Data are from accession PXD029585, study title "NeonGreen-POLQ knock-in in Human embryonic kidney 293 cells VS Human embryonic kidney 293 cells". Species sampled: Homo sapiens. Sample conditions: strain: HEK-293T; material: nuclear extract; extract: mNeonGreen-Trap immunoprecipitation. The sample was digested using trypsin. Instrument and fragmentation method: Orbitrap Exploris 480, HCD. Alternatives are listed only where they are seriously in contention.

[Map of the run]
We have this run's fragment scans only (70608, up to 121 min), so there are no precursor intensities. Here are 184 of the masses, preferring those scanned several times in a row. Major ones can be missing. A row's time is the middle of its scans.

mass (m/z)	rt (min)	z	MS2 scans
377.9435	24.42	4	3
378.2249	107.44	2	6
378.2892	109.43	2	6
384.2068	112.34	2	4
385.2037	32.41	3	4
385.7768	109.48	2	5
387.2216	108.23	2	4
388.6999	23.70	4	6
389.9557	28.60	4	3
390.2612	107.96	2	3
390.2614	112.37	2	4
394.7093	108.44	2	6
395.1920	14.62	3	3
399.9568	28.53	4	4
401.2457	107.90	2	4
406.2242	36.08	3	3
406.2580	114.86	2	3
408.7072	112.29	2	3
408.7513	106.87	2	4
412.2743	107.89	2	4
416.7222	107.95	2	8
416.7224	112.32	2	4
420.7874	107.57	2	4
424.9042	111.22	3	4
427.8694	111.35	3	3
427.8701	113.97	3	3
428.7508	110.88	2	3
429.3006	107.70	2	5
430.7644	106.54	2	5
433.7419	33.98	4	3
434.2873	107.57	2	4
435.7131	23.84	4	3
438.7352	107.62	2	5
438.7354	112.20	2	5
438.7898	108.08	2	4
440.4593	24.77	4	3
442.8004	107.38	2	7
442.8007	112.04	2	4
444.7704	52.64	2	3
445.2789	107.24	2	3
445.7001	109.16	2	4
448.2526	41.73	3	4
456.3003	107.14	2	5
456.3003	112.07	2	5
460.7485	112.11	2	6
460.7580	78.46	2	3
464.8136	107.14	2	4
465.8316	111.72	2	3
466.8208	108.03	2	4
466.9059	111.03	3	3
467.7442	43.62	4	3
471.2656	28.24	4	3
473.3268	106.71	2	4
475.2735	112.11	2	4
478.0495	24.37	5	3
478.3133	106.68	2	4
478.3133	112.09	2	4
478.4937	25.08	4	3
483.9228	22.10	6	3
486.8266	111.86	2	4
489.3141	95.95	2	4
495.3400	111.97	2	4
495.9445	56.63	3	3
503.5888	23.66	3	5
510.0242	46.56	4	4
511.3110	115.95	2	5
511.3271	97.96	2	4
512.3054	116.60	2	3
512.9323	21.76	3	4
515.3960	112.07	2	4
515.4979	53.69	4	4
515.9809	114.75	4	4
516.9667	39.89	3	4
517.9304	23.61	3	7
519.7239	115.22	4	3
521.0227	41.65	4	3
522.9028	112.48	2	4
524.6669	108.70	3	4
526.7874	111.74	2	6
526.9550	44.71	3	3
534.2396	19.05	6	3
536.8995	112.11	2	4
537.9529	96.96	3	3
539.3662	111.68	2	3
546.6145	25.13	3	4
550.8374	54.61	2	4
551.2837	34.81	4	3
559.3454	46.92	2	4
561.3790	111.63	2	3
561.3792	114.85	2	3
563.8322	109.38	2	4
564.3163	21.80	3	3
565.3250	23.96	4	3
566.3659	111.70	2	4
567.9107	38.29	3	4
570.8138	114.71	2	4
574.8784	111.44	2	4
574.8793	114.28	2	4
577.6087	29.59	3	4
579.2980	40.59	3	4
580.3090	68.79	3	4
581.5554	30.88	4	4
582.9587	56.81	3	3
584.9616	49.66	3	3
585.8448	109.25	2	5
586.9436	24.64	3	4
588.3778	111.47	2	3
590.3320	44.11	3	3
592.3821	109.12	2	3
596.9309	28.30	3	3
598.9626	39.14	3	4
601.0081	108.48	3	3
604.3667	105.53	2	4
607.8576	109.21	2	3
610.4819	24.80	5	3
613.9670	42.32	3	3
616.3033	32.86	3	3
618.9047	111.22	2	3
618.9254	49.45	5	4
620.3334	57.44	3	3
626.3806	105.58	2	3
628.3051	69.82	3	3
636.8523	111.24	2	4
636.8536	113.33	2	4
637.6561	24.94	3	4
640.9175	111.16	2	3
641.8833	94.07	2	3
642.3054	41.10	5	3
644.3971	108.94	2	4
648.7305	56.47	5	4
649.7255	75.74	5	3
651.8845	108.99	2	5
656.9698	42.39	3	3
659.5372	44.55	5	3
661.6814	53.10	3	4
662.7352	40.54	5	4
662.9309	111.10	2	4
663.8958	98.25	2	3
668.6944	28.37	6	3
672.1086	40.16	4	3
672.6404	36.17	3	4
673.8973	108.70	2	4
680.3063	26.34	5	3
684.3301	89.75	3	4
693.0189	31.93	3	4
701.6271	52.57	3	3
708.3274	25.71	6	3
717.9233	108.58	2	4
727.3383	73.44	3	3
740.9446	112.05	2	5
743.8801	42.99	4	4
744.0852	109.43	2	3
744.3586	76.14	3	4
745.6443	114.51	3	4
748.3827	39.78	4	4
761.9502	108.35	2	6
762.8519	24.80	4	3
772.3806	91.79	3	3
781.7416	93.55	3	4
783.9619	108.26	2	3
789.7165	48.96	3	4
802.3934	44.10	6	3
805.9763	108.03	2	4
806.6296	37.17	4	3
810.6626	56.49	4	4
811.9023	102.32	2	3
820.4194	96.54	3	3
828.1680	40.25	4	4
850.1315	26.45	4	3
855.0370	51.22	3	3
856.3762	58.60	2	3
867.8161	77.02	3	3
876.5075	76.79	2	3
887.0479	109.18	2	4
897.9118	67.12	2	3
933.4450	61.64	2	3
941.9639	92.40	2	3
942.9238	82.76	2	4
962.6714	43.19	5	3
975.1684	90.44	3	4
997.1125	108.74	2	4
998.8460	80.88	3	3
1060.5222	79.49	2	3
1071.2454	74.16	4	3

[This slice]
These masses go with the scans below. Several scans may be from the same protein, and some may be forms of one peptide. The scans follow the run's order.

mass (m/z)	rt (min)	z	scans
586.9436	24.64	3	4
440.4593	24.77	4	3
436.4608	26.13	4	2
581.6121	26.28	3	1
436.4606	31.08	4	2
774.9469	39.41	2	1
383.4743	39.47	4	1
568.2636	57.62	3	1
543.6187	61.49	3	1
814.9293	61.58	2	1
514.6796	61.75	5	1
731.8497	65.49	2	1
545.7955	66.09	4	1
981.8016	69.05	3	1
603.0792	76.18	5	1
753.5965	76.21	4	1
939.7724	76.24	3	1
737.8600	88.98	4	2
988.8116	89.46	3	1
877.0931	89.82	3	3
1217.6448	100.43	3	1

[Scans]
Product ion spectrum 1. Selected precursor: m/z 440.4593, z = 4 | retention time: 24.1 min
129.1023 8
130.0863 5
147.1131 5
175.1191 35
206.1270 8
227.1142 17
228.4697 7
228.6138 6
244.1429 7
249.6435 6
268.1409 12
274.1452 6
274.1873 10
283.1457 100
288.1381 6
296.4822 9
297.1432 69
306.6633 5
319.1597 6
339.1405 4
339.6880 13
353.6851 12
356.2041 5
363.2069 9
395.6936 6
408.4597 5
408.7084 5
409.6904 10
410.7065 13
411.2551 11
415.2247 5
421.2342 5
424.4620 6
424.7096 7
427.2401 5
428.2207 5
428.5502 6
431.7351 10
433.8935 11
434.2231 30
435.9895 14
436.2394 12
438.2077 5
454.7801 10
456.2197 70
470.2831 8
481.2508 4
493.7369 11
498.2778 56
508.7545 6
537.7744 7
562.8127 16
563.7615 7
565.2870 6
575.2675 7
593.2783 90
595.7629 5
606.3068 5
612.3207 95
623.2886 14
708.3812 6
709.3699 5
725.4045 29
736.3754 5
Sequences that fit: {"M(ox)RRDGWPAM(ox)GIHGDK": "fairly confident"}
Peak annotations: 129.1023 -> y1-H2O, 130.0863 -> y1-NH3, 147.1131 -> y1, 228.6138 -> y4^2, 288.1381 -> b4^2, 319.1597 -> y3, 409.6904 -> b6^2, 424.4620 -> p-CH4SO^4, 424.7096 -> p-CH4SO^4 iso1, 438.2077 -> y4-H2O, 456.2197 -> y4, 493.7369 -> b8^2, 575.2675 -> b4, 595.7629 -> b10^2

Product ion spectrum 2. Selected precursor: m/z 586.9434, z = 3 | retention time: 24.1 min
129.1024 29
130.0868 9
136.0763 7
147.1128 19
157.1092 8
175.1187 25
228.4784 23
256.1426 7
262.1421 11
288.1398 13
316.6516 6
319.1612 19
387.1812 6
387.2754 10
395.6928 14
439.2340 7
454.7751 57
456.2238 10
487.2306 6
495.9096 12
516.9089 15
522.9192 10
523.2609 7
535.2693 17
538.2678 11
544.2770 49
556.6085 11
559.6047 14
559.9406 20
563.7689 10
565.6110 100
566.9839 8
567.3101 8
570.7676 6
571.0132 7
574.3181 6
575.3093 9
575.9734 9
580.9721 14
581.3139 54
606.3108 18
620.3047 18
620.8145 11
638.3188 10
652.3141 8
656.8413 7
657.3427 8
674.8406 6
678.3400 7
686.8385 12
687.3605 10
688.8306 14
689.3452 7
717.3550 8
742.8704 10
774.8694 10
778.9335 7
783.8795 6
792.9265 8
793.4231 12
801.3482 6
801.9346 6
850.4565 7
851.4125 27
Same neutral mass as scan 1, in a different charge state and at about the same time. The peaks in common include that scan's b4^2, y1, y3 and y4.
Sequences that fit: {"M(ox)RRDGWPAM(ox)GIHGDK": "fairly confident"}
Peak annotations: 129.1024 -> y1-H2O, 130.0868 -> y1-NH3, 147.1128 -> y1, 262.1421 -> y2, 288.1398 -> b4^2, 316.6516 -> b5^2, 319.1612 -> y3, 387.1812 -> y7^2, 456.2238 -> y4, 565.6110 -> p-CH4SO^3, 652.3141 -> b11^2, 801.3482 -> b6-NH3

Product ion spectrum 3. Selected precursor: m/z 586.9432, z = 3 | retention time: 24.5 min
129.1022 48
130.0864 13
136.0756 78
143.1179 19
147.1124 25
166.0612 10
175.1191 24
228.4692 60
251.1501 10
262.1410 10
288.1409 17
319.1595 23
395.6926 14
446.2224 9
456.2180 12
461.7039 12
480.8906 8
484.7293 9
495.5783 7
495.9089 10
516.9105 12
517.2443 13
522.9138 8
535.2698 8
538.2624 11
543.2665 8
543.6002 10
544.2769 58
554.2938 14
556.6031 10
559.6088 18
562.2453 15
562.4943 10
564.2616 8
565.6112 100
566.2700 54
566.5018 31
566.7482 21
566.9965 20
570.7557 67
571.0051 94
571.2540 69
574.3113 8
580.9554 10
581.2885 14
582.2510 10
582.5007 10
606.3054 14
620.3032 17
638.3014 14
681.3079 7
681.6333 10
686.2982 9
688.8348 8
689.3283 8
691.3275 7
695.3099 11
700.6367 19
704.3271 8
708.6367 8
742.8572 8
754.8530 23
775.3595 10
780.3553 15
Same neutral mass as scan 1, at another charge and at about the same time. The peaks in common include that scan's b4^2, y1, y3 and y4.
Sequences that fit: {"M(ox)RRDGWPAM(ox)GIHGDK": "fairly confident"}
Peak annotations: 129.1022 -> y1-H2O, 130.0864 -> y1-NH3, 147.1124 -> y1, 262.1410 -> y2, 288.1409 -> b4^2, 319.1595 -> y3, 456.2180 -> y4, 484.7293 -> b8-H2O^2, 564.2616 -> y10^2, 565.6112 -> p-CH4SO^3

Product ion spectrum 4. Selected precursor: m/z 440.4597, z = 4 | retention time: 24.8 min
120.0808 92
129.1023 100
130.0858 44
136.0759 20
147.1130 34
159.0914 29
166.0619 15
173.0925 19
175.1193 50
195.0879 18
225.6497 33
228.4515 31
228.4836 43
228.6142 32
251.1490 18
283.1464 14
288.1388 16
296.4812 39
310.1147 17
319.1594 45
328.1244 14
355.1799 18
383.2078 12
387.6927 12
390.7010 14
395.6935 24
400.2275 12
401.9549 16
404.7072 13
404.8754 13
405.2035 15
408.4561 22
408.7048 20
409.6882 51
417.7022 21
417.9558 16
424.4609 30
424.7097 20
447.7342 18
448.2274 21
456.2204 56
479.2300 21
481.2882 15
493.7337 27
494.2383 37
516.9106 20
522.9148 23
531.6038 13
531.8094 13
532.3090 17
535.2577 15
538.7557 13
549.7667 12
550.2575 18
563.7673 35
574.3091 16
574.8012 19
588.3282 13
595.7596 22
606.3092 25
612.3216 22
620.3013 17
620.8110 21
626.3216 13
Same neutral mass as scan 2, in a different charge state. Recurring here: scan 2's b4^2, y1, y3 and y4.
Sequences that fit: {"M(ox)RRDGWPAM(ox)GIHGDK": "confident"}
Peak annotations: 129.1023 -> y1-H2O, 130.0858 -> y1-NH3, 147.1130 -> y1, 159.0914 -> imm W, 228.6142 -> y4^2, 288.1388 -> b4^2, 310.1147 -> internal-HGD, 319.1594 -> y3, 409.6882 -> b6^2, 424.4609 -> p-CH4SO^4, 424.7097 -> p-CH4SO^4 iso1, 456.2204 -> y4, 493.7337 -> b8^2, 595.7596 -> b10^2, 626.3216 -> y6

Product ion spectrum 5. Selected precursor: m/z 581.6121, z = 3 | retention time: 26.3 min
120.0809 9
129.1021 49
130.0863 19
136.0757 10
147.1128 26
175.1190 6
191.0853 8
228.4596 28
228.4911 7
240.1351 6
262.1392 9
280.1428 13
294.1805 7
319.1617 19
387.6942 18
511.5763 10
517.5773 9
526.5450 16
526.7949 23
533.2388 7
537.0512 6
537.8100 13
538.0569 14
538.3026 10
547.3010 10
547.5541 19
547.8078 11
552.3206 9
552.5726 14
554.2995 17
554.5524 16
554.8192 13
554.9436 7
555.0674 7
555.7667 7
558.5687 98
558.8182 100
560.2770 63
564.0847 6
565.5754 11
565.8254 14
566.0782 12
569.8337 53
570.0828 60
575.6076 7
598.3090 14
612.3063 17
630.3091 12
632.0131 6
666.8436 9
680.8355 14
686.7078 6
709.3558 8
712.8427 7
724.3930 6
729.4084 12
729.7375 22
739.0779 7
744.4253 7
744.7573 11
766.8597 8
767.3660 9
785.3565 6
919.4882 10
Against scan 3, the neutral mass is about 15.99 Da lighter. Recurring here: that scan's y1, y2 and y3. Moved by the same mass, divided by the ion's charge: scan 3's b4^2 to 280.1428.
Sequences that fit: {"MRRDGWPAM(ox)GIHGDK": "fairly confident"}
Peak annotations: 129.1021 -> y1-H2O, 130.0863 -> y1-NH3, 147.1128 -> y1, 262.1392 -> y2, 280.1428 -> b4^2, 319.1617 -> y3, 560.2770 -> p-CH4SO^3, 575.6076 -> p-H2O^3, 712.8427 -> b12^2, 785.3565 -> b6-NH3

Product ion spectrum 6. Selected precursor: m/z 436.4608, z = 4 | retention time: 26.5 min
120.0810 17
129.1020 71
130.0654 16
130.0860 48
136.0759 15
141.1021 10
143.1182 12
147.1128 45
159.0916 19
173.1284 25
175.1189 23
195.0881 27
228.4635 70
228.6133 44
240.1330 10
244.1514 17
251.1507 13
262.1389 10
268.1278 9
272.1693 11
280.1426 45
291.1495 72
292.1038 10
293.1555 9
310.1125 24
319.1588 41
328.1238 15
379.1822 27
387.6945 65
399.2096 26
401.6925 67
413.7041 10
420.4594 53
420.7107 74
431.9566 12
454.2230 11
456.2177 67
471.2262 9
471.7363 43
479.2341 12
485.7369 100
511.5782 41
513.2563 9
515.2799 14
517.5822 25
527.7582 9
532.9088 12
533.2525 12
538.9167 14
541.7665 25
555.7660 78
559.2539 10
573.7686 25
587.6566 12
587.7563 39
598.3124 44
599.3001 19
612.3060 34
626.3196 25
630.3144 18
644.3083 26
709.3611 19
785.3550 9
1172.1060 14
The same neutral mass as scan 5, in a different charge state and at about the same time. The peaks in common include that scan's b4^2, y1, y2 and y3.
Sequences that fit: {"MRRDGWPAM(ox)GIHGDK": "confident"}
Peak annotations: 129.1020 -> y1-H2O, 130.0860 -> y1-NH3, 147.1128 -> y1, 159.0916 -> imm W, 228.6133 -> y4^2, 262.1389 -> y2, 268.1278 -> b6^3, 280.1426 -> b4^2, 310.1125 -> internal-HGD, 319.1588 -> y3, 401.6925 -> b6^2, 413.7041 -> y8-H2O^2, 420.4594 -> p-CH4SO^4, 420.7107 -> p-CH4SO^4 iso1, 431.9566 -> p-H2O^4, 456.2177 -> y4, 471.2262 -> y9^2, 485.7369 -> b8^2, 532.9088 -> b14^3, 559.2539 -> b9^2, 587.7563 -> b10^2, 626.3196 -> y6, 644.3083 -> b11^2, 709.3611 -> y7-CH4SO, 785.3550 -> b6-NH3

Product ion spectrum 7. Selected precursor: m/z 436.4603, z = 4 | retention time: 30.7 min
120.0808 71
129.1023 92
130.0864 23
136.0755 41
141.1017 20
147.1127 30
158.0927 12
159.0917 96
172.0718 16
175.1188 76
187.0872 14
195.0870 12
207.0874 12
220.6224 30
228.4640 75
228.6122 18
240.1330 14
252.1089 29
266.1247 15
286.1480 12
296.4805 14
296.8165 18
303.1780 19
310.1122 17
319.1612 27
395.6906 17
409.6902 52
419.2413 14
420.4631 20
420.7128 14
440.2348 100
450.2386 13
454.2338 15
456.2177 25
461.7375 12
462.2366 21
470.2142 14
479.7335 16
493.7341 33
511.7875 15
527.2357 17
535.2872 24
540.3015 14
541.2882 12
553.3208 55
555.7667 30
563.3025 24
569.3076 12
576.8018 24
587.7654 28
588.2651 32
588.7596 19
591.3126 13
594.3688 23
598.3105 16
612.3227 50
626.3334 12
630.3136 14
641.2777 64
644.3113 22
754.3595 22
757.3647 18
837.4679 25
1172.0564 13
The same precursor as scan 6, but 4 min later. A modification may sit on another residue here, which would move the fragments between the two sites. Shared peaks include that scan's b10^2, b11^2, y1, y3, y4 and y4^2.
Sequences that fit: {"M(ox)RRDGWPAMGIHGDK": "confident"}
Peak annotations: 129.1023 -> y1-H2O, 130.0864 -> y1-NH3, 147.1127 -> y1, 159.0917 -> imm W, 228.6122 -> y4^2, 310.1122 -> internal-HGD, 319.1612 -> y3, 409.6902 -> b6^2, 420.4631 -> p-CH4SO^4, 420.7128 -> p-CH4SO^4 iso1, 456.2177 -> y4, 493.7341 -> b8^2, 569.3076 -> y5, 587.7654 -> b10^2, 588.2651 -> b10^2 iso1, 644.3113 -> b11^2, 757.3647 -> y7
Probably mixed in: HNAFGNIIHQR/3 at m/z 436.23, with 175.1188 -> y1, 252.1089 -> b2, 303.1780 -> y2, 440.2348 -> y3, 470.2142 -> b4, 527.2357 -> b5, 553.3208 -> y4, 641.2777 -> b6, 754.3595 -> b7, 837.4679 -> y7

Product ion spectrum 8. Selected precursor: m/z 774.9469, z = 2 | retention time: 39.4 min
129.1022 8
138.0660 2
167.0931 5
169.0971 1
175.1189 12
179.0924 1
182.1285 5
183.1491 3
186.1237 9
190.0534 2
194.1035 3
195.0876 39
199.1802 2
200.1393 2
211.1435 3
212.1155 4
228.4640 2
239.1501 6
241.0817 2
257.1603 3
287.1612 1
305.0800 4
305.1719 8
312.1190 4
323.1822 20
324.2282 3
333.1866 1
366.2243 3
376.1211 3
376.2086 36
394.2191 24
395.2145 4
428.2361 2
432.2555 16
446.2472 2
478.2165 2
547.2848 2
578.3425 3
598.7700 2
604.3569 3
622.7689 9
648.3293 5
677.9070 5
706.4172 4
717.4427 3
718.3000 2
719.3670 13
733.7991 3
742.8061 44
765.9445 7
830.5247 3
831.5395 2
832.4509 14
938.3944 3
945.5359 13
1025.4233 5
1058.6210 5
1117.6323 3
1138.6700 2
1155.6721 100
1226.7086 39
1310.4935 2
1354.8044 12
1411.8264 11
Sequences that fit: {"HGKAPILIATDVASR": "confident"}
Peak annotations: 167.0931 -> a2, 169.0971 -> internal-AP, 175.1189 -> y1, 183.1491 -> internal-PI-CO, 186.1237 -> internal-GK, 195.0876 -> b2, 200.1393 -> internal-KA, 211.1435 -> internal-PI, 257.1603 -> internal-GKA, 305.1719 -> b3-H2O, 323.1822 -> b3, 324.2282 -> internal-PIL, 333.1866 -> y3, 366.2243 -> a4, 376.2086 -> b4-H2O, 394.2191 -> b4, 432.2555 -> y4, 547.2848 -> y5, 578.3425 -> y11^2, 604.3569 -> b6, 648.3293 -> y6, 677.9070 -> y13^2, 706.4172 -> y14^2, 717.4427 -> b7, 719.3670 -> y7, 765.9445 -> p-H2O^2, 830.5247 -> b8, 832.4509 -> y8, 945.5359 -> y9, 1058.6210 -> y10, 1117.6323 -> b11, 1155.6721 -> y11, 1226.7086 -> y12, 1354.8044 -> y13, 1411.8264 -> y14

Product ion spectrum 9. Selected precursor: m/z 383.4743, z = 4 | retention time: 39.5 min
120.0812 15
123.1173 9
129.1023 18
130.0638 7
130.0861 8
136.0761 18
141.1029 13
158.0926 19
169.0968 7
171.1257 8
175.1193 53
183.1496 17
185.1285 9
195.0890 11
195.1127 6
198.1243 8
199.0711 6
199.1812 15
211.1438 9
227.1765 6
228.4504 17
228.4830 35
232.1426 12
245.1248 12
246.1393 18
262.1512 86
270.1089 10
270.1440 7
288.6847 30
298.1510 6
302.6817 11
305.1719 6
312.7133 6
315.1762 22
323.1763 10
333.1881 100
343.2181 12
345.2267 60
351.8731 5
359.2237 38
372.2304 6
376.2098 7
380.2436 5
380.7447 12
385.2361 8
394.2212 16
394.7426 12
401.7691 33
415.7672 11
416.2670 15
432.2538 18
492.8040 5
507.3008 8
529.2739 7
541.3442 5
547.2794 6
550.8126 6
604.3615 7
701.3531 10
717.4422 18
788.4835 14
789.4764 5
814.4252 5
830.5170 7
Against scan 8, this peptide measures about 18.01 Da lighter. Shared peaks include that scan's b4, b6, b7, b8, y1, y3, y4 and y5. Shifted by that mass: that scan's y7 to 701.3531.
Sequences that fit: {"HGKAPILIAT(-h2o)DVASR": "leaning", "HGKAPILIATD(-h2o)VASR": "doubtful"}
Same sequence; the site is what is uncertain.
Peak annotations (top candidate): 141.1029 -> internal-AP-CO, 158.0926 -> y1-NH3, 169.0968 -> internal-AP, 175.1193 -> y1, 183.1496 -> internal-PI-CO, 185.1285 -> internal-IA, 195.0890 -> b2, 199.0711 -> internal-T(-h2o)D, 199.1812 -> internal-IL-CO, 211.1438 -> internal-PI, 227.1765 -> internal-IL, 245.1248 -> y2-NH3, 246.1393 -> b5^2, 262.1512 -> y2, 270.1089 -> internal-AT(-h2o)D, 302.6817 -> b6^2, 305.1719 -> b3-H2O, 315.1762 -> y3-H2O, 323.1763 -> b3, 333.1881 -> y3, 359.2237 -> b7^2, 376.2098 -> b4-H2O, 394.2212 -> b4, 415.7672 -> b8^2, 432.2538 -> y4, 492.8040 -> b10^2, 529.2739 -> y5-H2O, 547.2794 -> y5, 604.3615 -> b6, 701.3531 -> y7, 717.4422 -> b7, 830.5170 -> b8

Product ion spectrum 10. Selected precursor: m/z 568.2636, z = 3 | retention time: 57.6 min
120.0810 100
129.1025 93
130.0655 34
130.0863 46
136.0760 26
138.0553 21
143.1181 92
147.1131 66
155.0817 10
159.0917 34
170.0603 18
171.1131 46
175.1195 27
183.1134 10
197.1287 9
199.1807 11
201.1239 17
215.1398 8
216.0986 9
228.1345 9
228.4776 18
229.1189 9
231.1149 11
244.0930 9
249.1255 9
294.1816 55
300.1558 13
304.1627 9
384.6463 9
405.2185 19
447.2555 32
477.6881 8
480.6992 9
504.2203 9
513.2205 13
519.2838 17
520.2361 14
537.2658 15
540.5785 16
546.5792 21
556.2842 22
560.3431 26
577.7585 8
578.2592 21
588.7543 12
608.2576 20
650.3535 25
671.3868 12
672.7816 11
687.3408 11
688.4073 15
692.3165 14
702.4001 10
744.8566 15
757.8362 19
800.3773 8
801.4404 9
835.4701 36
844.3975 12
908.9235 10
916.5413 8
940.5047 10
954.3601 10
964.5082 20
Sequences that fit: {"SQQERDWVLNEFK + an aluminium ion in place of three protons (+23.958 Da) (site open)": "fairly confident"}
Peak annotations: 120.0810 -> imm F, 129.1025 -> y1-H2O, 130.0863 -> y1-NH3, 147.1131 -> y1, 159.0917 -> imm W, 216.0986 -> b2, 294.1816 -> y2, 384.6463 -> b6^2, 405.2185 -> y3-H2O, 477.6881 -> b7^2, 520.2361 -> y4-NH3, 537.2658 -> y4, 650.3535 -> y5, 954.3601 -> b7

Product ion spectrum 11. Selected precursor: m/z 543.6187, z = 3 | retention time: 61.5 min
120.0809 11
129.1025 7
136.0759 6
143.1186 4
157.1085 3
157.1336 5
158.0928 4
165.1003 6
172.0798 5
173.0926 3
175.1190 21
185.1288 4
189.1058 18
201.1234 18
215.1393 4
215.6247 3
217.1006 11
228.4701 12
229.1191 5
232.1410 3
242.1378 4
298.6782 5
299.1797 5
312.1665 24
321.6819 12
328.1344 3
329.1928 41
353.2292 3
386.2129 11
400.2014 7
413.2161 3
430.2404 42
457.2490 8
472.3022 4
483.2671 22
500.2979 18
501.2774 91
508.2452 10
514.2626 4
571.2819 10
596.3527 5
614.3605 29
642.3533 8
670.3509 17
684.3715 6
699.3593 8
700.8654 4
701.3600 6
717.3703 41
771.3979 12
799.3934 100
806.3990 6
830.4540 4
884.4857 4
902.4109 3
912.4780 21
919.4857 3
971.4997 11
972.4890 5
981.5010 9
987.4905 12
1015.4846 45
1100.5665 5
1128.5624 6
Sequences that fit: {"DLERGVEICIATPGR": "confident"}
Peak annotations: 157.1085 -> y1-H2O, 157.1336 -> internal-IA-CO, 158.0928 -> y1-NH3, 165.1003 -> y3^2, 173.0926 -> internal-AT, 175.1190 -> y1, 185.1288 -> internal-IA, 189.1058 -> internal-IC-CO, 201.1234 -> a2, 215.6247 -> y4^2, 217.1006 -> internal-IC, 229.1191 -> b2, 232.1410 -> y2, 242.1378 -> y5-H2O^2, 298.6782 -> y6-H2O^2, 312.1665 -> y3-NH3, 329.1928 -> y3, 400.2014 -> b7^2, 413.2161 -> y4-NH3, 430.2404 -> y4, 483.2671 -> y5-H2O, 501.2774 -> y5, 508.2452 -> b9^2, 514.2626 -> b4, 571.2819 -> b5, 596.3527 -> y6-H2O, 614.3605 -> y6, 642.3533 -> a6, 670.3509 -> b6, 699.3593 -> b13^2, 700.8654 -> y13^2, 717.3703 -> y7, 771.3979 -> a7, 799.3934 -> b7, 830.4540 -> y8, 884.4857 -> a8, 912.4780 -> b8, 987.4905 -> a9, 1015.4846 -> b9, 1128.5624 -> b10

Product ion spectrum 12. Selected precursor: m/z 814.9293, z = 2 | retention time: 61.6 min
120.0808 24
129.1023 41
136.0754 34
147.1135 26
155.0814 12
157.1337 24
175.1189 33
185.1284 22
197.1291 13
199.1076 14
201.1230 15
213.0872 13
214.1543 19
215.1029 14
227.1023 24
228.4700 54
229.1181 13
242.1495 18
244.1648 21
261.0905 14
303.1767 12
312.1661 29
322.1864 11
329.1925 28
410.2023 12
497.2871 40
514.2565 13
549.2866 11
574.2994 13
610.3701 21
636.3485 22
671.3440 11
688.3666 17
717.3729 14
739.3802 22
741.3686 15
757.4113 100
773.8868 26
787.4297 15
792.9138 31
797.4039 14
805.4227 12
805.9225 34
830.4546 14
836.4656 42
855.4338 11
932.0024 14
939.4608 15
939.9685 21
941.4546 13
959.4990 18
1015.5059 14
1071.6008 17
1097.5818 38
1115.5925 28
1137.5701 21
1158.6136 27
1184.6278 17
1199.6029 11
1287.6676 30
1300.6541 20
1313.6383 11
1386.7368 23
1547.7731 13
Same neutral mass as scan 11, in a different charge state and at about the same time. Recurring here: scan 11's b2, b4, y1, y3, y7 and y8.
Sequences that fit: {"DLERGVEICIATPGR": "fairly confident"}
Peak annotations: 175.1189 -> y1, 201.1230 -> a2, 229.1181 -> b2, 312.1661 -> y3-NH3, 329.1925 -> y3, 514.2565 -> b4, 549.2866 -> y11-H2O^2, 636.3485 -> y12^2, 717.3729 -> y7, 757.4113 -> y14^2, 805.9225 -> p-H2O^2, 830.4546 -> y8, 959.4990 -> y9, 1097.5818 -> y11-H2O, 1115.5925 -> y11, 1199.6029 -> b11, 1300.6541 -> b12

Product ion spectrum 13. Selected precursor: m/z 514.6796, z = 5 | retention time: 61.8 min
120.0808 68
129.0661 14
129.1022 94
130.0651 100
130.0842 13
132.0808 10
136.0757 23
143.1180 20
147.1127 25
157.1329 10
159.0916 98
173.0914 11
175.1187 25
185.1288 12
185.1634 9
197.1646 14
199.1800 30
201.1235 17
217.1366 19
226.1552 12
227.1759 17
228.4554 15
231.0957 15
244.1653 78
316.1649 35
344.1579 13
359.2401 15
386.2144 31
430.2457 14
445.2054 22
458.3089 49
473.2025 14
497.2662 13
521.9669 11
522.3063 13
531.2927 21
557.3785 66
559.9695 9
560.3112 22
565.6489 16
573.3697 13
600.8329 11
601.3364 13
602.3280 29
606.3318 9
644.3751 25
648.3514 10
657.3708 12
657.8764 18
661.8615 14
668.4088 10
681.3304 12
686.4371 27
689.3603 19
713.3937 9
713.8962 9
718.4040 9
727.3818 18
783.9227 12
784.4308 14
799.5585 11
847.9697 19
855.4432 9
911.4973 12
Sequences that fit: {"KIVDQIRPDRQTLMWSATWPK": "fairly confident"}
Peak annotations: 129.1022 -> y1-H2O, 130.0842 -> y1-NH3, 147.1127 -> y1, 159.0916 -> imm W, 226.1552 -> y2-H2O, 244.1653 -> y2, 386.2144 -> internal-RQT, 430.2457 -> y3, 521.9669 -> b13^3, 522.3063 -> b13^3 iso1, 531.2927 -> y4, 565.6489 -> b14^3, 602.3280 -> y5, 689.3603 -> y6, 847.9697 -> b14^2

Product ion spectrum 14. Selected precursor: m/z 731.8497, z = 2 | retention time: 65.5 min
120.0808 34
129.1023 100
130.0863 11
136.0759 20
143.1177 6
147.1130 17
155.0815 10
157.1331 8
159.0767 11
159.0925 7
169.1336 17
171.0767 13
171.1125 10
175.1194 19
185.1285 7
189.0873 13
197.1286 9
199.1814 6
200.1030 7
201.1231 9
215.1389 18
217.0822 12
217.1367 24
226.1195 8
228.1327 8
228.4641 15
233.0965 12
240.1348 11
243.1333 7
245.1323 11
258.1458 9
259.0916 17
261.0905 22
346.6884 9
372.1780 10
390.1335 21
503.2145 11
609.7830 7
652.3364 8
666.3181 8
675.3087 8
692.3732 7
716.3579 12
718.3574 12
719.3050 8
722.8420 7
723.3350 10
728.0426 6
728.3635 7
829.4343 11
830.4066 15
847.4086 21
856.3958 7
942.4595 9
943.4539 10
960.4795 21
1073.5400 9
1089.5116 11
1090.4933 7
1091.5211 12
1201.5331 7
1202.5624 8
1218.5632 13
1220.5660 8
Sequences that fit: {"LMEEIMSEKE(-h2o)NK": "doubtful", "LMEEIMS(-h2o)EKENK": "doubtful", "LMEEIMSE(-h2o)KENK": "doubtful"}
Same sequence; the site is what is uncertain.
Peak annotations (top candidate): 129.1023 -> y1-H2O, 130.0863 -> y1-NH3, 147.1130 -> y1, 217.1367 -> a2, 245.1323 -> b2, 372.1780 -> internal-EEI, 390.1335 -> internal-MEE, 503.2145 -> b4, 609.7830 -> y10^2, 675.3087 -> y11^2, 716.3579 -> y6, 722.8420 -> p-H2O^2, 723.3350 -> p-NH3^2, 847.4086 -> y7, 942.4595 -> y8-H2O, 943.4539 -> y8-NH3, 960.4795 -> y8, 1089.5116 -> y9, 1091.5211 -> b9, 1201.5331 -> y10-NH3, 1202.5624 -> b10, 1218.5632 -> y10

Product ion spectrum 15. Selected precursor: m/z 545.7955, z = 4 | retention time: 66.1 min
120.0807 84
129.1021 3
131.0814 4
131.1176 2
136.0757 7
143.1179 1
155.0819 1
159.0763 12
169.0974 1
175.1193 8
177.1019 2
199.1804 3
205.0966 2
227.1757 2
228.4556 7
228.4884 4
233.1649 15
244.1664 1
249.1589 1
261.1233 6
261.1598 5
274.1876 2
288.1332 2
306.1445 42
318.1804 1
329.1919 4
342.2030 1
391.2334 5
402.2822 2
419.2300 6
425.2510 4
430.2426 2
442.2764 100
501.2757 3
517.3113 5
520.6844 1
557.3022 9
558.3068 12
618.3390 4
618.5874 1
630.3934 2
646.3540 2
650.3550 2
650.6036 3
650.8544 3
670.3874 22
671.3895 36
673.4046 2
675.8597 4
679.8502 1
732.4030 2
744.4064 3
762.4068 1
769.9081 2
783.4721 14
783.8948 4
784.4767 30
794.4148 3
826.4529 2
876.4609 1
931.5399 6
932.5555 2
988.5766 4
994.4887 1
Relative to scan 11, this peptide measures about 551.32 Da heavier. Shared peaks include that scan's y1, y3, y4 and y5. Moved by the same mass, divided by the ion's charge: scan 11's b7^2 to 675.8597 (b12^2 here), b9^2 to 783.8948 (b14^2 here).
Sequences that fit: {"GPQIRDLERGVEICIATPGR": "fairly confident"}
Peak annotations: 155.0819 -> b2, 175.1193 -> y1, 329.1919 -> y3, 430.2426 -> y4, 501.2757 -> y5, 558.3068 -> y11^2, 650.3550 -> b18^3, 675.8597 -> b12^2, 732.4030 -> b13^2, 783.8948 -> b14^2

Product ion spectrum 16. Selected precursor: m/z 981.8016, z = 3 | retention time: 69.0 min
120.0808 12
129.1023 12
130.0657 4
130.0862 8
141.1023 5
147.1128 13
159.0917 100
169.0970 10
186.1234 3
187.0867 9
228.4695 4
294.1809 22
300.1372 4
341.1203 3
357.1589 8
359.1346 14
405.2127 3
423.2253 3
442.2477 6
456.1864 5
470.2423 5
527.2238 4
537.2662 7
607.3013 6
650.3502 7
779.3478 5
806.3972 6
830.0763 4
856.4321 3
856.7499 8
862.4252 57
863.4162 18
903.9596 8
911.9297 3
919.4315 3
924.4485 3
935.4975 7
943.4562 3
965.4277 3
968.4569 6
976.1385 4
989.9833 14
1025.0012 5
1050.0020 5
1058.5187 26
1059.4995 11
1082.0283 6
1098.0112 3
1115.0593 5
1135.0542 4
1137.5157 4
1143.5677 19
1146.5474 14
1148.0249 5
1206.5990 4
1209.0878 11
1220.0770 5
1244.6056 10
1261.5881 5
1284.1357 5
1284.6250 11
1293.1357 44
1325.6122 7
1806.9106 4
Compared with scan 10, this peptide measures about 1240.61 Da heavier. Recurring here: that scan's y1, y2, y4 and y5.
Sequences that fit: {"DGWPAMGIHGDKSQQERDWVLNEFK": "confident"}
Peak annotations: 120.0808 -> imm F, 129.1023 -> y1-H2O, 130.0862 -> y1-NH3, 141.1023 -> internal-PA-CO, 147.1128 -> y1, 159.0917 -> imm W, 169.0970 -> internal-PA, 294.1809 -> y2, 300.1372 -> internal-PAM, 341.1203 -> b3-H2O, 357.1589 -> internal-PAMG, 359.1346 -> b3, 405.2127 -> y3-H2O, 423.2253 -> y3, 456.1864 -> b4, 470.2423 -> internal-PAMGI, 527.2238 -> b5, 537.2662 -> y4, 607.3013 -> internal-PAMGIH, 650.3502 -> y5, 862.4252 -> y22^3, 903.9596 -> y14^2, 924.4485 -> y23^3, 935.4975 -> y7, 943.4562 -> y24^3, 965.4277 -> b9, 989.9833 -> y16^2, 1050.0020 -> y17-NH3^2, 1058.5187 -> y17^2, 1115.0593 -> y18^2, 1135.0542 -> y19-NH3^2, 1143.5677 -> y19^2, 1209.0878 -> y20^2, 1244.6056 -> y21^2, 1284.1357 -> y22-H2O^2, 1284.6250 -> y22-NH3^2, 1293.1357 -> y22^2, 1325.6122 -> b23^2, 1806.9106 -> y14

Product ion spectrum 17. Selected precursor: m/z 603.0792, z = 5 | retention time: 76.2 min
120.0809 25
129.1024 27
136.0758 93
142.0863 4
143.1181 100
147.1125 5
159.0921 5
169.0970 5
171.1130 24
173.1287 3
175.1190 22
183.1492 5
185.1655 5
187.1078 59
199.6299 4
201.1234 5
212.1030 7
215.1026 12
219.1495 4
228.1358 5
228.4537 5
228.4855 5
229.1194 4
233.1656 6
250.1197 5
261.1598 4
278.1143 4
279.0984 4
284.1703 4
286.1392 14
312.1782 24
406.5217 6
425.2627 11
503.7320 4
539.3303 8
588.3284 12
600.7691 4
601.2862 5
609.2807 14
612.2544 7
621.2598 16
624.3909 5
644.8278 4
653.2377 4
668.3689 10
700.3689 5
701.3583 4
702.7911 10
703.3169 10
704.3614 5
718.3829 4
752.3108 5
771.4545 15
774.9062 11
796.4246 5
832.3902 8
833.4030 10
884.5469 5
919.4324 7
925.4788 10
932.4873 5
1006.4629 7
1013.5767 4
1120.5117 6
Sequences that fit: {"GLDVEDVKFVINYDYPNSSEDYIHR and an aluminium ion in place of three protons (+23.958 Da), position not fixed by the fragments": "fairly confident"}
Peak annotations: 120.0809 -> imm F, 136.0758 -> imm Y, 143.1181 -> a2, 171.1130 -> b2, 175.1190 -> y1, 187.1078 -> internal-DV-CO, 201.1234 -> internal-LD-CO, 212.1030 -> internal-PN, 215.1026 -> internal-DV, 228.1358 -> internal-IN, 229.1194 -> internal-LD, 250.1197 -> internal-NY-CO, 278.1143 -> internal-NY, 279.0984 -> internal-YD, 286.1392 -> b3, 312.1782 -> y2, 406.5217 -> y10^3, 425.2627 -> y3, 503.7320 -> y8^2, 588.3284 -> y4, 600.7691 -> y10-NH3^2, 609.2807 -> y10^2, 653.2377 -> b6, 752.3108 -> b7, 832.3902 -> y6, 919.4324 -> y7, 1006.4629 -> y8, 1120.5117 -> y9

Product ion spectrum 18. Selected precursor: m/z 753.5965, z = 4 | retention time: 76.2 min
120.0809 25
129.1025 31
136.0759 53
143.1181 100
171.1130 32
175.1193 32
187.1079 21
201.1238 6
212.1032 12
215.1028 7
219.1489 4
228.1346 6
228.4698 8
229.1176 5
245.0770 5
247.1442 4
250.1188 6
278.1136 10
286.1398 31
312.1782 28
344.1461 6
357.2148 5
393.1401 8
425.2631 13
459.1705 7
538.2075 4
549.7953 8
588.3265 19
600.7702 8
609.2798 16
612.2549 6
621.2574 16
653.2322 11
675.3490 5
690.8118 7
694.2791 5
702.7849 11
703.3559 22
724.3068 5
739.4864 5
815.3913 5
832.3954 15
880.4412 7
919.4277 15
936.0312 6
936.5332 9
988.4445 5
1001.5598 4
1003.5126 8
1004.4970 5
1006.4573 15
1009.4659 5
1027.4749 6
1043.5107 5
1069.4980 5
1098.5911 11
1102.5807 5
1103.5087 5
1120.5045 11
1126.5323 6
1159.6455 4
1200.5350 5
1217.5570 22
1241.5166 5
The same neutral mass as scan 17, in a different charge state and at about the same time. Recurring here: scan 17's y2, y3, y4, y6, y7, y8, y9 and y10^2.
Sequences that fit: {"GLDVEDVKFVINYDYPNSSEDYIHR with an aluminium ion in place of three protons (+23.958 Da); the site is not settled": "fairly confident"}
Peak annotations: 120.0809 -> imm F, 136.0759 -> imm Y, 143.1181 -> a2, 171.1130 -> b2, 175.1193 -> y1, 187.1079 -> internal-DV-CO, 201.1238 -> internal-LD-CO, 212.1032 -> internal-PN, 215.1028 -> internal-DV, 219.1489 -> internal-FV-CO, 228.1346 -> internal-IN, 229.1176 -> internal-LD, 245.0770 -> internal-ED, 247.1442 -> internal-FV, 250.1188 -> internal-NY-CO, 278.1136 -> internal-NY, 286.1398 -> b3, 312.1782 -> y2, 393.1401 -> internal-NYD, 425.2631 -> y3, 538.2075 -> b5, 588.3265 -> y4, 600.7702 -> y10-NH3^2, 609.2798 -> y10^2, 653.2322 -> b6, 690.8118 -> y11^2, 703.3559 -> y5, 832.3954 -> y6, 919.4277 -> y7, 988.4445 -> y8-H2O, 1006.4573 -> y8, 1009.4659 -> b9-H2O, 1027.4749 -> b9, 1120.5045 -> y9, 1126.5323 -> b10, 1200.5350 -> y10-NH3, 1217.5570 -> y10

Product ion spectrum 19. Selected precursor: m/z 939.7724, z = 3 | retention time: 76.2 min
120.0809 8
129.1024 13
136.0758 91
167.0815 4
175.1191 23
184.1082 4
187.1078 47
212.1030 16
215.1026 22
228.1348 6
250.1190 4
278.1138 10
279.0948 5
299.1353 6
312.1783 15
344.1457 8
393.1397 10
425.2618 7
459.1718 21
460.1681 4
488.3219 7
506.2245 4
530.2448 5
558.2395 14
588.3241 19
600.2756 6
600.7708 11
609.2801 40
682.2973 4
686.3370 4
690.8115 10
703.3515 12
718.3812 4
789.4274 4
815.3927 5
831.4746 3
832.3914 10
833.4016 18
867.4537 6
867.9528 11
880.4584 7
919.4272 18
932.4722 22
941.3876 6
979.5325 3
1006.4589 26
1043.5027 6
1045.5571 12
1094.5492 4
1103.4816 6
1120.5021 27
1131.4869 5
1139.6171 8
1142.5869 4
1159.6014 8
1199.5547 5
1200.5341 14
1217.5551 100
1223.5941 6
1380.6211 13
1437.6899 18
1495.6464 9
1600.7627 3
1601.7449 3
Against scan 18, the neutral mass is about 194.06 Da lighter. The peaks in common include that scan's y5, y6, y7, y8, y9, y10, y10^2 and y11^2. Moved by the same mass: that scan's b5 to 344.1457 (b3 here), b6 to 459.1718 (b4 here), b9 to 833.4016 (b7 here), b10 to 932.4722 (b8 here).
Sequences that fit: {"DVEDVKFVINYDYPNSSEDYIHR": "confident"}
Peak annotations: 120.0809 -> imm F, 136.0758 -> imm Y, 175.1191 -> y1, 184.1082 -> internal-PN-CO, 187.1078 -> a2, 212.1030 -> internal-PN, 215.1026 -> b2, 228.1348 -> internal-IN, 250.1190 -> internal-NY-CO, 278.1138 -> internal-NY, 299.1353 -> internal-PNS, 312.1783 -> y2, 344.1457 -> b3, 393.1397 -> internal-NYD, 425.2618 -> y3, 459.1718 -> b4, 488.3219 -> internal-KFVI, 506.2245 -> internal-INYD, 530.2448 -> a5, 558.2395 -> b5, 588.3241 -> y4, 600.2756 -> y10-H2O^2, 600.7708 -> y10-NH3^2, 609.2801 -> y10^2, 682.2973 -> y11-NH3^2, 686.3370 -> b6, 690.8115 -> y11^2, 703.3515 -> y5, 815.3927 -> b7-H2O, 832.3914 -> y6, 833.4016 -> b7, 919.4272 -> y7, 932.4722 -> b8, 1006.4589 -> y8, 1045.5571 -> b9, 1103.4816 -> y9-NH3, 1120.5021 -> y9, 1159.6014 -> b10, 1199.5547 -> y10-H2O, 1200.5341 -> y10-NH3, 1217.5551 -> y10, 1380.6211 -> y11, 1437.6899 -> b12, 1495.6464 -> y12, 1600.7627 -> b13

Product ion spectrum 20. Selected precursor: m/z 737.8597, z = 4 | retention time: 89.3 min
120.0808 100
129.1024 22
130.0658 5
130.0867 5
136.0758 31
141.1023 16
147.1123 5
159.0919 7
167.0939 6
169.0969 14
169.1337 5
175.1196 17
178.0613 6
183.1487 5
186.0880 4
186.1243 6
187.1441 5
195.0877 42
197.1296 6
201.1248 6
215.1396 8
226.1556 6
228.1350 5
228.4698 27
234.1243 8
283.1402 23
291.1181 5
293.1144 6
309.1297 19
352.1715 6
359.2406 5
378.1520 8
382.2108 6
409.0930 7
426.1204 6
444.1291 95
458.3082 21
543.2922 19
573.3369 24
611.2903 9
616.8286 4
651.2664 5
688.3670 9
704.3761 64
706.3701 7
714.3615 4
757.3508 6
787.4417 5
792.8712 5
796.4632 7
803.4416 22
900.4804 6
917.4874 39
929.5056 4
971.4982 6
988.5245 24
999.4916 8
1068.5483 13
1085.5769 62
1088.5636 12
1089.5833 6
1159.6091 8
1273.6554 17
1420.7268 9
Sequences that fit: {"GHNC(diox)PKPVLNFYEANFPANVMDVIAR": "fairly confident"}
Peak annotations: 120.0808 -> imm F, 136.0758 -> imm Y, 141.1023 -> internal-PA-CO, 167.0939 -> a2, 169.0969 -> internal-PA, 169.1337 -> internal-PV-CO, 175.1196 -> y1, 186.0880 -> internal-AN, 195.0877 -> b2, 197.1296 -> internal-PV, 226.1556 -> internal-PK, 228.1350 -> internal-LN, 283.1402 -> internal-PAN, 291.1181 -> b3-H2O, 293.1144 -> internal-YE, 309.1297 -> b3, 359.2406 -> y3, 382.2108 -> internal-PANV, 426.1204 -> b4-H2O, 444.1291 -> b4, 458.3082 -> y4, 543.2922 -> y10^2, 573.3369 -> y5, 611.2903 -> b11-H2O^2, 616.8286 -> y11^2, 651.2664 -> b6-H2O, 704.3761 -> y6, 757.3508 -> b13-H2O^2, 792.8712 -> b14-H2O^2, 803.4416 -> y7, 917.4874 -> y8, 971.4982 -> y9-NH3, 988.5245 -> y9, 1068.5483 -> y10-NH3, 1085.5769 -> y10

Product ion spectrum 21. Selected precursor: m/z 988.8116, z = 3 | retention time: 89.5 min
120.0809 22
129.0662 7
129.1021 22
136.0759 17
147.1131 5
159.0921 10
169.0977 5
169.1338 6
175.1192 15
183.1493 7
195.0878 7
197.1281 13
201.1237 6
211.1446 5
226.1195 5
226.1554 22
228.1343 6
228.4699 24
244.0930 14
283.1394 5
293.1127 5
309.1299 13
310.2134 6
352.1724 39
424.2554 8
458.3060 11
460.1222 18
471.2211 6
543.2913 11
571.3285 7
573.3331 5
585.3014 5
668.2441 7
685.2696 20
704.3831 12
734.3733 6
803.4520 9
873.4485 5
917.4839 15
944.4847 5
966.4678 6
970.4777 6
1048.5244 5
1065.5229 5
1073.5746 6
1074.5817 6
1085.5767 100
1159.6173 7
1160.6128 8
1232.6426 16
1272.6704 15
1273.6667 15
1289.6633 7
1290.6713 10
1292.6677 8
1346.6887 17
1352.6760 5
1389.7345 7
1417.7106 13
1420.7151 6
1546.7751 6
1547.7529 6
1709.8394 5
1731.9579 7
Against scan 20, this peptide measures about 16.00 Da heavier. Recurring here: scan 20's y1, y4, y5, y6, y7, y8, y10 and y10^2. Shifted by that mass: scan 20's b4 to 460.1222.
Sequences that fit: {"GHNC(triox)PKPVLNFYEANFPANVMDVIAR": "fairly confident"}
Peak annotations: 120.0809 -> imm F, 136.0759 -> imm Y, 169.0977 -> internal-PA, 169.1338 -> internal-PV-CO, 175.1192 -> y1, 195.0878 -> b2, 197.1281 -> internal-PV, 226.1554 -> internal-PK, 228.1343 -> internal-LN, 283.1394 -> internal-PAN, 293.1127 -> internal-YE, 309.1299 -> b3, 310.2134 -> internal-PVL, 424.2554 -> internal-PVLN, 458.3060 -> y4, 460.1222 -> b4, 543.2913 -> y10^2, 573.3331 -> y5, 668.2441 -> b6-NH3, 685.2696 -> b6, 704.3831 -> y6, 803.4520 -> y7, 917.4839 -> y8, 1085.5767 -> y10, 1232.6426 -> y11, 1346.6887 -> y12, 1417.7106 -> y13, 1546.7751 -> y14, 1709.8394 -> y15

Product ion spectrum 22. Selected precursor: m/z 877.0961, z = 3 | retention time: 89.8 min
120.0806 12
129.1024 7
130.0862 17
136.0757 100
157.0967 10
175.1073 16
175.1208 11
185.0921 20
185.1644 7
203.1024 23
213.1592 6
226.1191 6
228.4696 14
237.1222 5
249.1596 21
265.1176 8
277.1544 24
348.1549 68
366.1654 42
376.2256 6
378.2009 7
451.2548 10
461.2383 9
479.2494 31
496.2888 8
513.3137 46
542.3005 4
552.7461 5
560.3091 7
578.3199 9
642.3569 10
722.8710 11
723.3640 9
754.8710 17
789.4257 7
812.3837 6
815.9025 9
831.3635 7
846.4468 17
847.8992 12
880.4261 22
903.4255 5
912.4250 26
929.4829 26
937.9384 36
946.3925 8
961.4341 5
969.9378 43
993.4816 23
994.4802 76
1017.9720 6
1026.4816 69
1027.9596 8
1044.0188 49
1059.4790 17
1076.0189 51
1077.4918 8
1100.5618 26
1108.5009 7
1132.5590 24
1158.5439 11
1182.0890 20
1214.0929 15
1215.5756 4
Sequences that fit: {"TTYLVLDEADRMLDM(ox)GFEPQIR": "confident"}
Peak annotations: 120.0806 -> imm F, 136.0757 -> imm Y, 175.1073 -> a2, 175.1208 -> y1, 185.0921 -> b2-H2O, 185.1644 -> internal-LV-CO, 203.1024 -> b2, 213.1592 -> internal-LV, 226.1191 -> internal-PQ, 237.1222 -> internal-TY-CO, 249.1596 -> internal-YL-CO, 265.1176 -> internal-TY, 277.1544 -> internal-YL, 348.1549 -> b3-H2O, 366.1654 -> b3, 376.2256 -> internal-YLV, 378.2009 -> internal-TYL, 451.2548 -> a4, 461.2383 -> b4-H2O, 479.2494 -> b4, 496.2888 -> y4-NH3, 513.3137 -> y4, 560.3091 -> b5-H2O, 578.3199 -> b5, 642.3569 -> y5, 722.8710 -> y12-CH4SO^2, 754.8710 -> y12^2, 789.4257 -> y6, 812.3837 -> y13^2, 815.9025 -> y14-CH4SO^2, 846.4468 -> y7, 847.8992 -> y14^2, 880.4261 -> y15-CH4SO^2, 903.4255 -> y15-H2O^2, 912.4250 -> y15^2, 929.4829 -> y8-CH4SO, 937.9384 -> y16-CH4SO^2, 969.9378 -> y16^2, 993.4816 -> y8, 994.4802 -> y17-CH4SO^2, 1017.9720 -> y17-NH3^2, 1026.4816 -> y17^2, 1044.0188 -> y18-CH4SO^2, 1076.0189 -> y18^2, 1100.5618 -> y19-CH4SO^2, 1108.5009 -> y9, 1132.5590 -> y19^2, 1182.0890 -> y20-CH4SO^2, 1214.0929 -> y20^2

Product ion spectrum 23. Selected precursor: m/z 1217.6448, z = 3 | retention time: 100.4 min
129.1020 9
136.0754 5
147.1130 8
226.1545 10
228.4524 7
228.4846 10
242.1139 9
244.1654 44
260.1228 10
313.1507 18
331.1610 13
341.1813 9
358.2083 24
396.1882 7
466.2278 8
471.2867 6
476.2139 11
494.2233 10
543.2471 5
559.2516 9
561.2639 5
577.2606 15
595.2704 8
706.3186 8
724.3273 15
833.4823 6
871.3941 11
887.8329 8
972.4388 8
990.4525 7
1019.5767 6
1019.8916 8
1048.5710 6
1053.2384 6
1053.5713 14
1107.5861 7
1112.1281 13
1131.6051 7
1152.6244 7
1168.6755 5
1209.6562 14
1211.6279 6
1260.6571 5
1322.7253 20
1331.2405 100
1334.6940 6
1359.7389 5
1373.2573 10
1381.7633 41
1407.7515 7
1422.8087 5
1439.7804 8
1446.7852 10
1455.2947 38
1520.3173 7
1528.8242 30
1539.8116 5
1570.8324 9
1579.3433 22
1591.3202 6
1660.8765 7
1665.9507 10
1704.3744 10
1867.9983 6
Sequences that fit: {"TGTAYTFFTPNNIKQVSDLISVLREANQAINPK": "confident"}
Peak annotations: 129.1020 -> y1-H2O, 136.0754 -> imm Y, 147.1130 -> y1, 226.1545 -> y2-H2O, 242.1139 -> b3-H2O, 244.1654 -> y2, 260.1228 -> b3, 313.1507 -> b4-H2O, 331.1610 -> b4, 341.1813 -> y3-NH3, 358.2083 -> y3, 396.1882 -> internal-TFF, 466.2278 -> a5, 471.2867 -> y4, 476.2139 -> b5-H2O, 494.2233 -> b5, 559.2516 -> internal-YTFF, 577.2606 -> b6-H2O, 595.2704 -> b6, 724.3273 -> b7-H2O, 833.4823 -> y15^2, 871.3941 -> b8-H2O, 972.4388 -> b9-H2O, 990.4525 -> b9, 1112.1281 -> y20^2, 1168.6755 -> y21^2, 1211.6279 -> p-H2O^3, 1322.7253 -> y24-NH3^2, 1331.2405 -> y24^2, 1373.2573 -> y25-NH3^2, 1381.7633 -> y25^2, 1439.7804 -> y13, 1446.7852 -> y26-NH3^2, 1455.2947 -> y26^2, 1520.3173 -> y27-NH3^2, 1528.8242 -> y27^2, 1570.8324 -> y28-NH3^2, 1579.3433 -> y28^2, 1660.8765 -> y29^2, 1665.9507 -> y15, 1704.3744 -> b31^2, 1867.9983 -> y17

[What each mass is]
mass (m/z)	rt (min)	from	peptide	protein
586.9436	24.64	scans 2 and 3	M(ox)RRDGWPAM(ox)GIHGDK	DDX5
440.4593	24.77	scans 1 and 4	M(ox)RRDGWPAM(ox)GIHGDK	DDX5
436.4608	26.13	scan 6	MRRDGWPAM(ox)GIHGDK	DDX5
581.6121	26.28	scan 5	MRRDGWPAM(ox)GIHGDK	DDX5
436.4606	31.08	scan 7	M(ox)RRDGWPAMGIHGDK	DDX5
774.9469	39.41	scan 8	HGKAPILIATDVASR	DDX5
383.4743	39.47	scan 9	HGKAPILIAT(-h2o)DVASR (site uncertain)	DDX5
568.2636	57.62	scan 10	SQQERDWVLNEFK with an aluminium ion in place of three protons (+23.958 Da); the site is not settled	DDX5
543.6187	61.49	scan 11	DLERGVEICIATPGR	DDX5 (or a close relative)
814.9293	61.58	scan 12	DLERGVEICIATPGR	DDX5 (or a close relative)
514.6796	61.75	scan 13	KIVDQIRPDRQTLMWSATWPK	DDX5 (or a close relative)
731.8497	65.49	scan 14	LMEEIMSEKE(-h2o)NK (only a guess)	DDX5, if the peptide is right
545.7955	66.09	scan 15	GPQIRDLERGVEICIATPGR	DDX5 (or a close relative)
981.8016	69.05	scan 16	DGWPAMGIHGDKSQQERDWVLNEFK	DDX5
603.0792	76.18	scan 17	GLDVEDVKFVINYDYPNSSEDYIHR, carrying an aluminium ion in place of three protons (+23.958 Da) at an undetermined site	DDX5
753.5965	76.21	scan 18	GLDVEDVKFVINYDYPNSSEDYIHR + an aluminium ion in place of three protons (+23.958 Da) (site open)	DDX5
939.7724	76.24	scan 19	DVEDVKFVINYDYPNSSEDYIHR	DDX5
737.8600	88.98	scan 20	GHNC(diox)PKPVLNFYEANFPANVMDVIAR	DDX5
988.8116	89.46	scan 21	GHNC(triox)PKPVLNFYEANFPANVMDVIAR	DDX5
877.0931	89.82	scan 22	TTYLVLDEADRMLDM(ox)GFEPQIR	DDX5
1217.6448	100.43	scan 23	TGTAYTFFTPNNIKQVSDLISVLREANQAINPK	DDX5

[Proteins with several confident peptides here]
- Scans 1, 2, 3, 4, 5, 6, 7, 8, 9, 10, 11, 12, 13, 15, 16, 17, 18, 19, 20, 21, 22 and 23: 12 peptides of Probable ATP-dependent RNA helicase DDX5 (DDX5, P17844). These scans cover residues 86-111, 208-227, 242-284, 361-428 and 438-470 of its 614 residues. 3 of the peptides could also come from a close relative. Scan 14 may belong here too.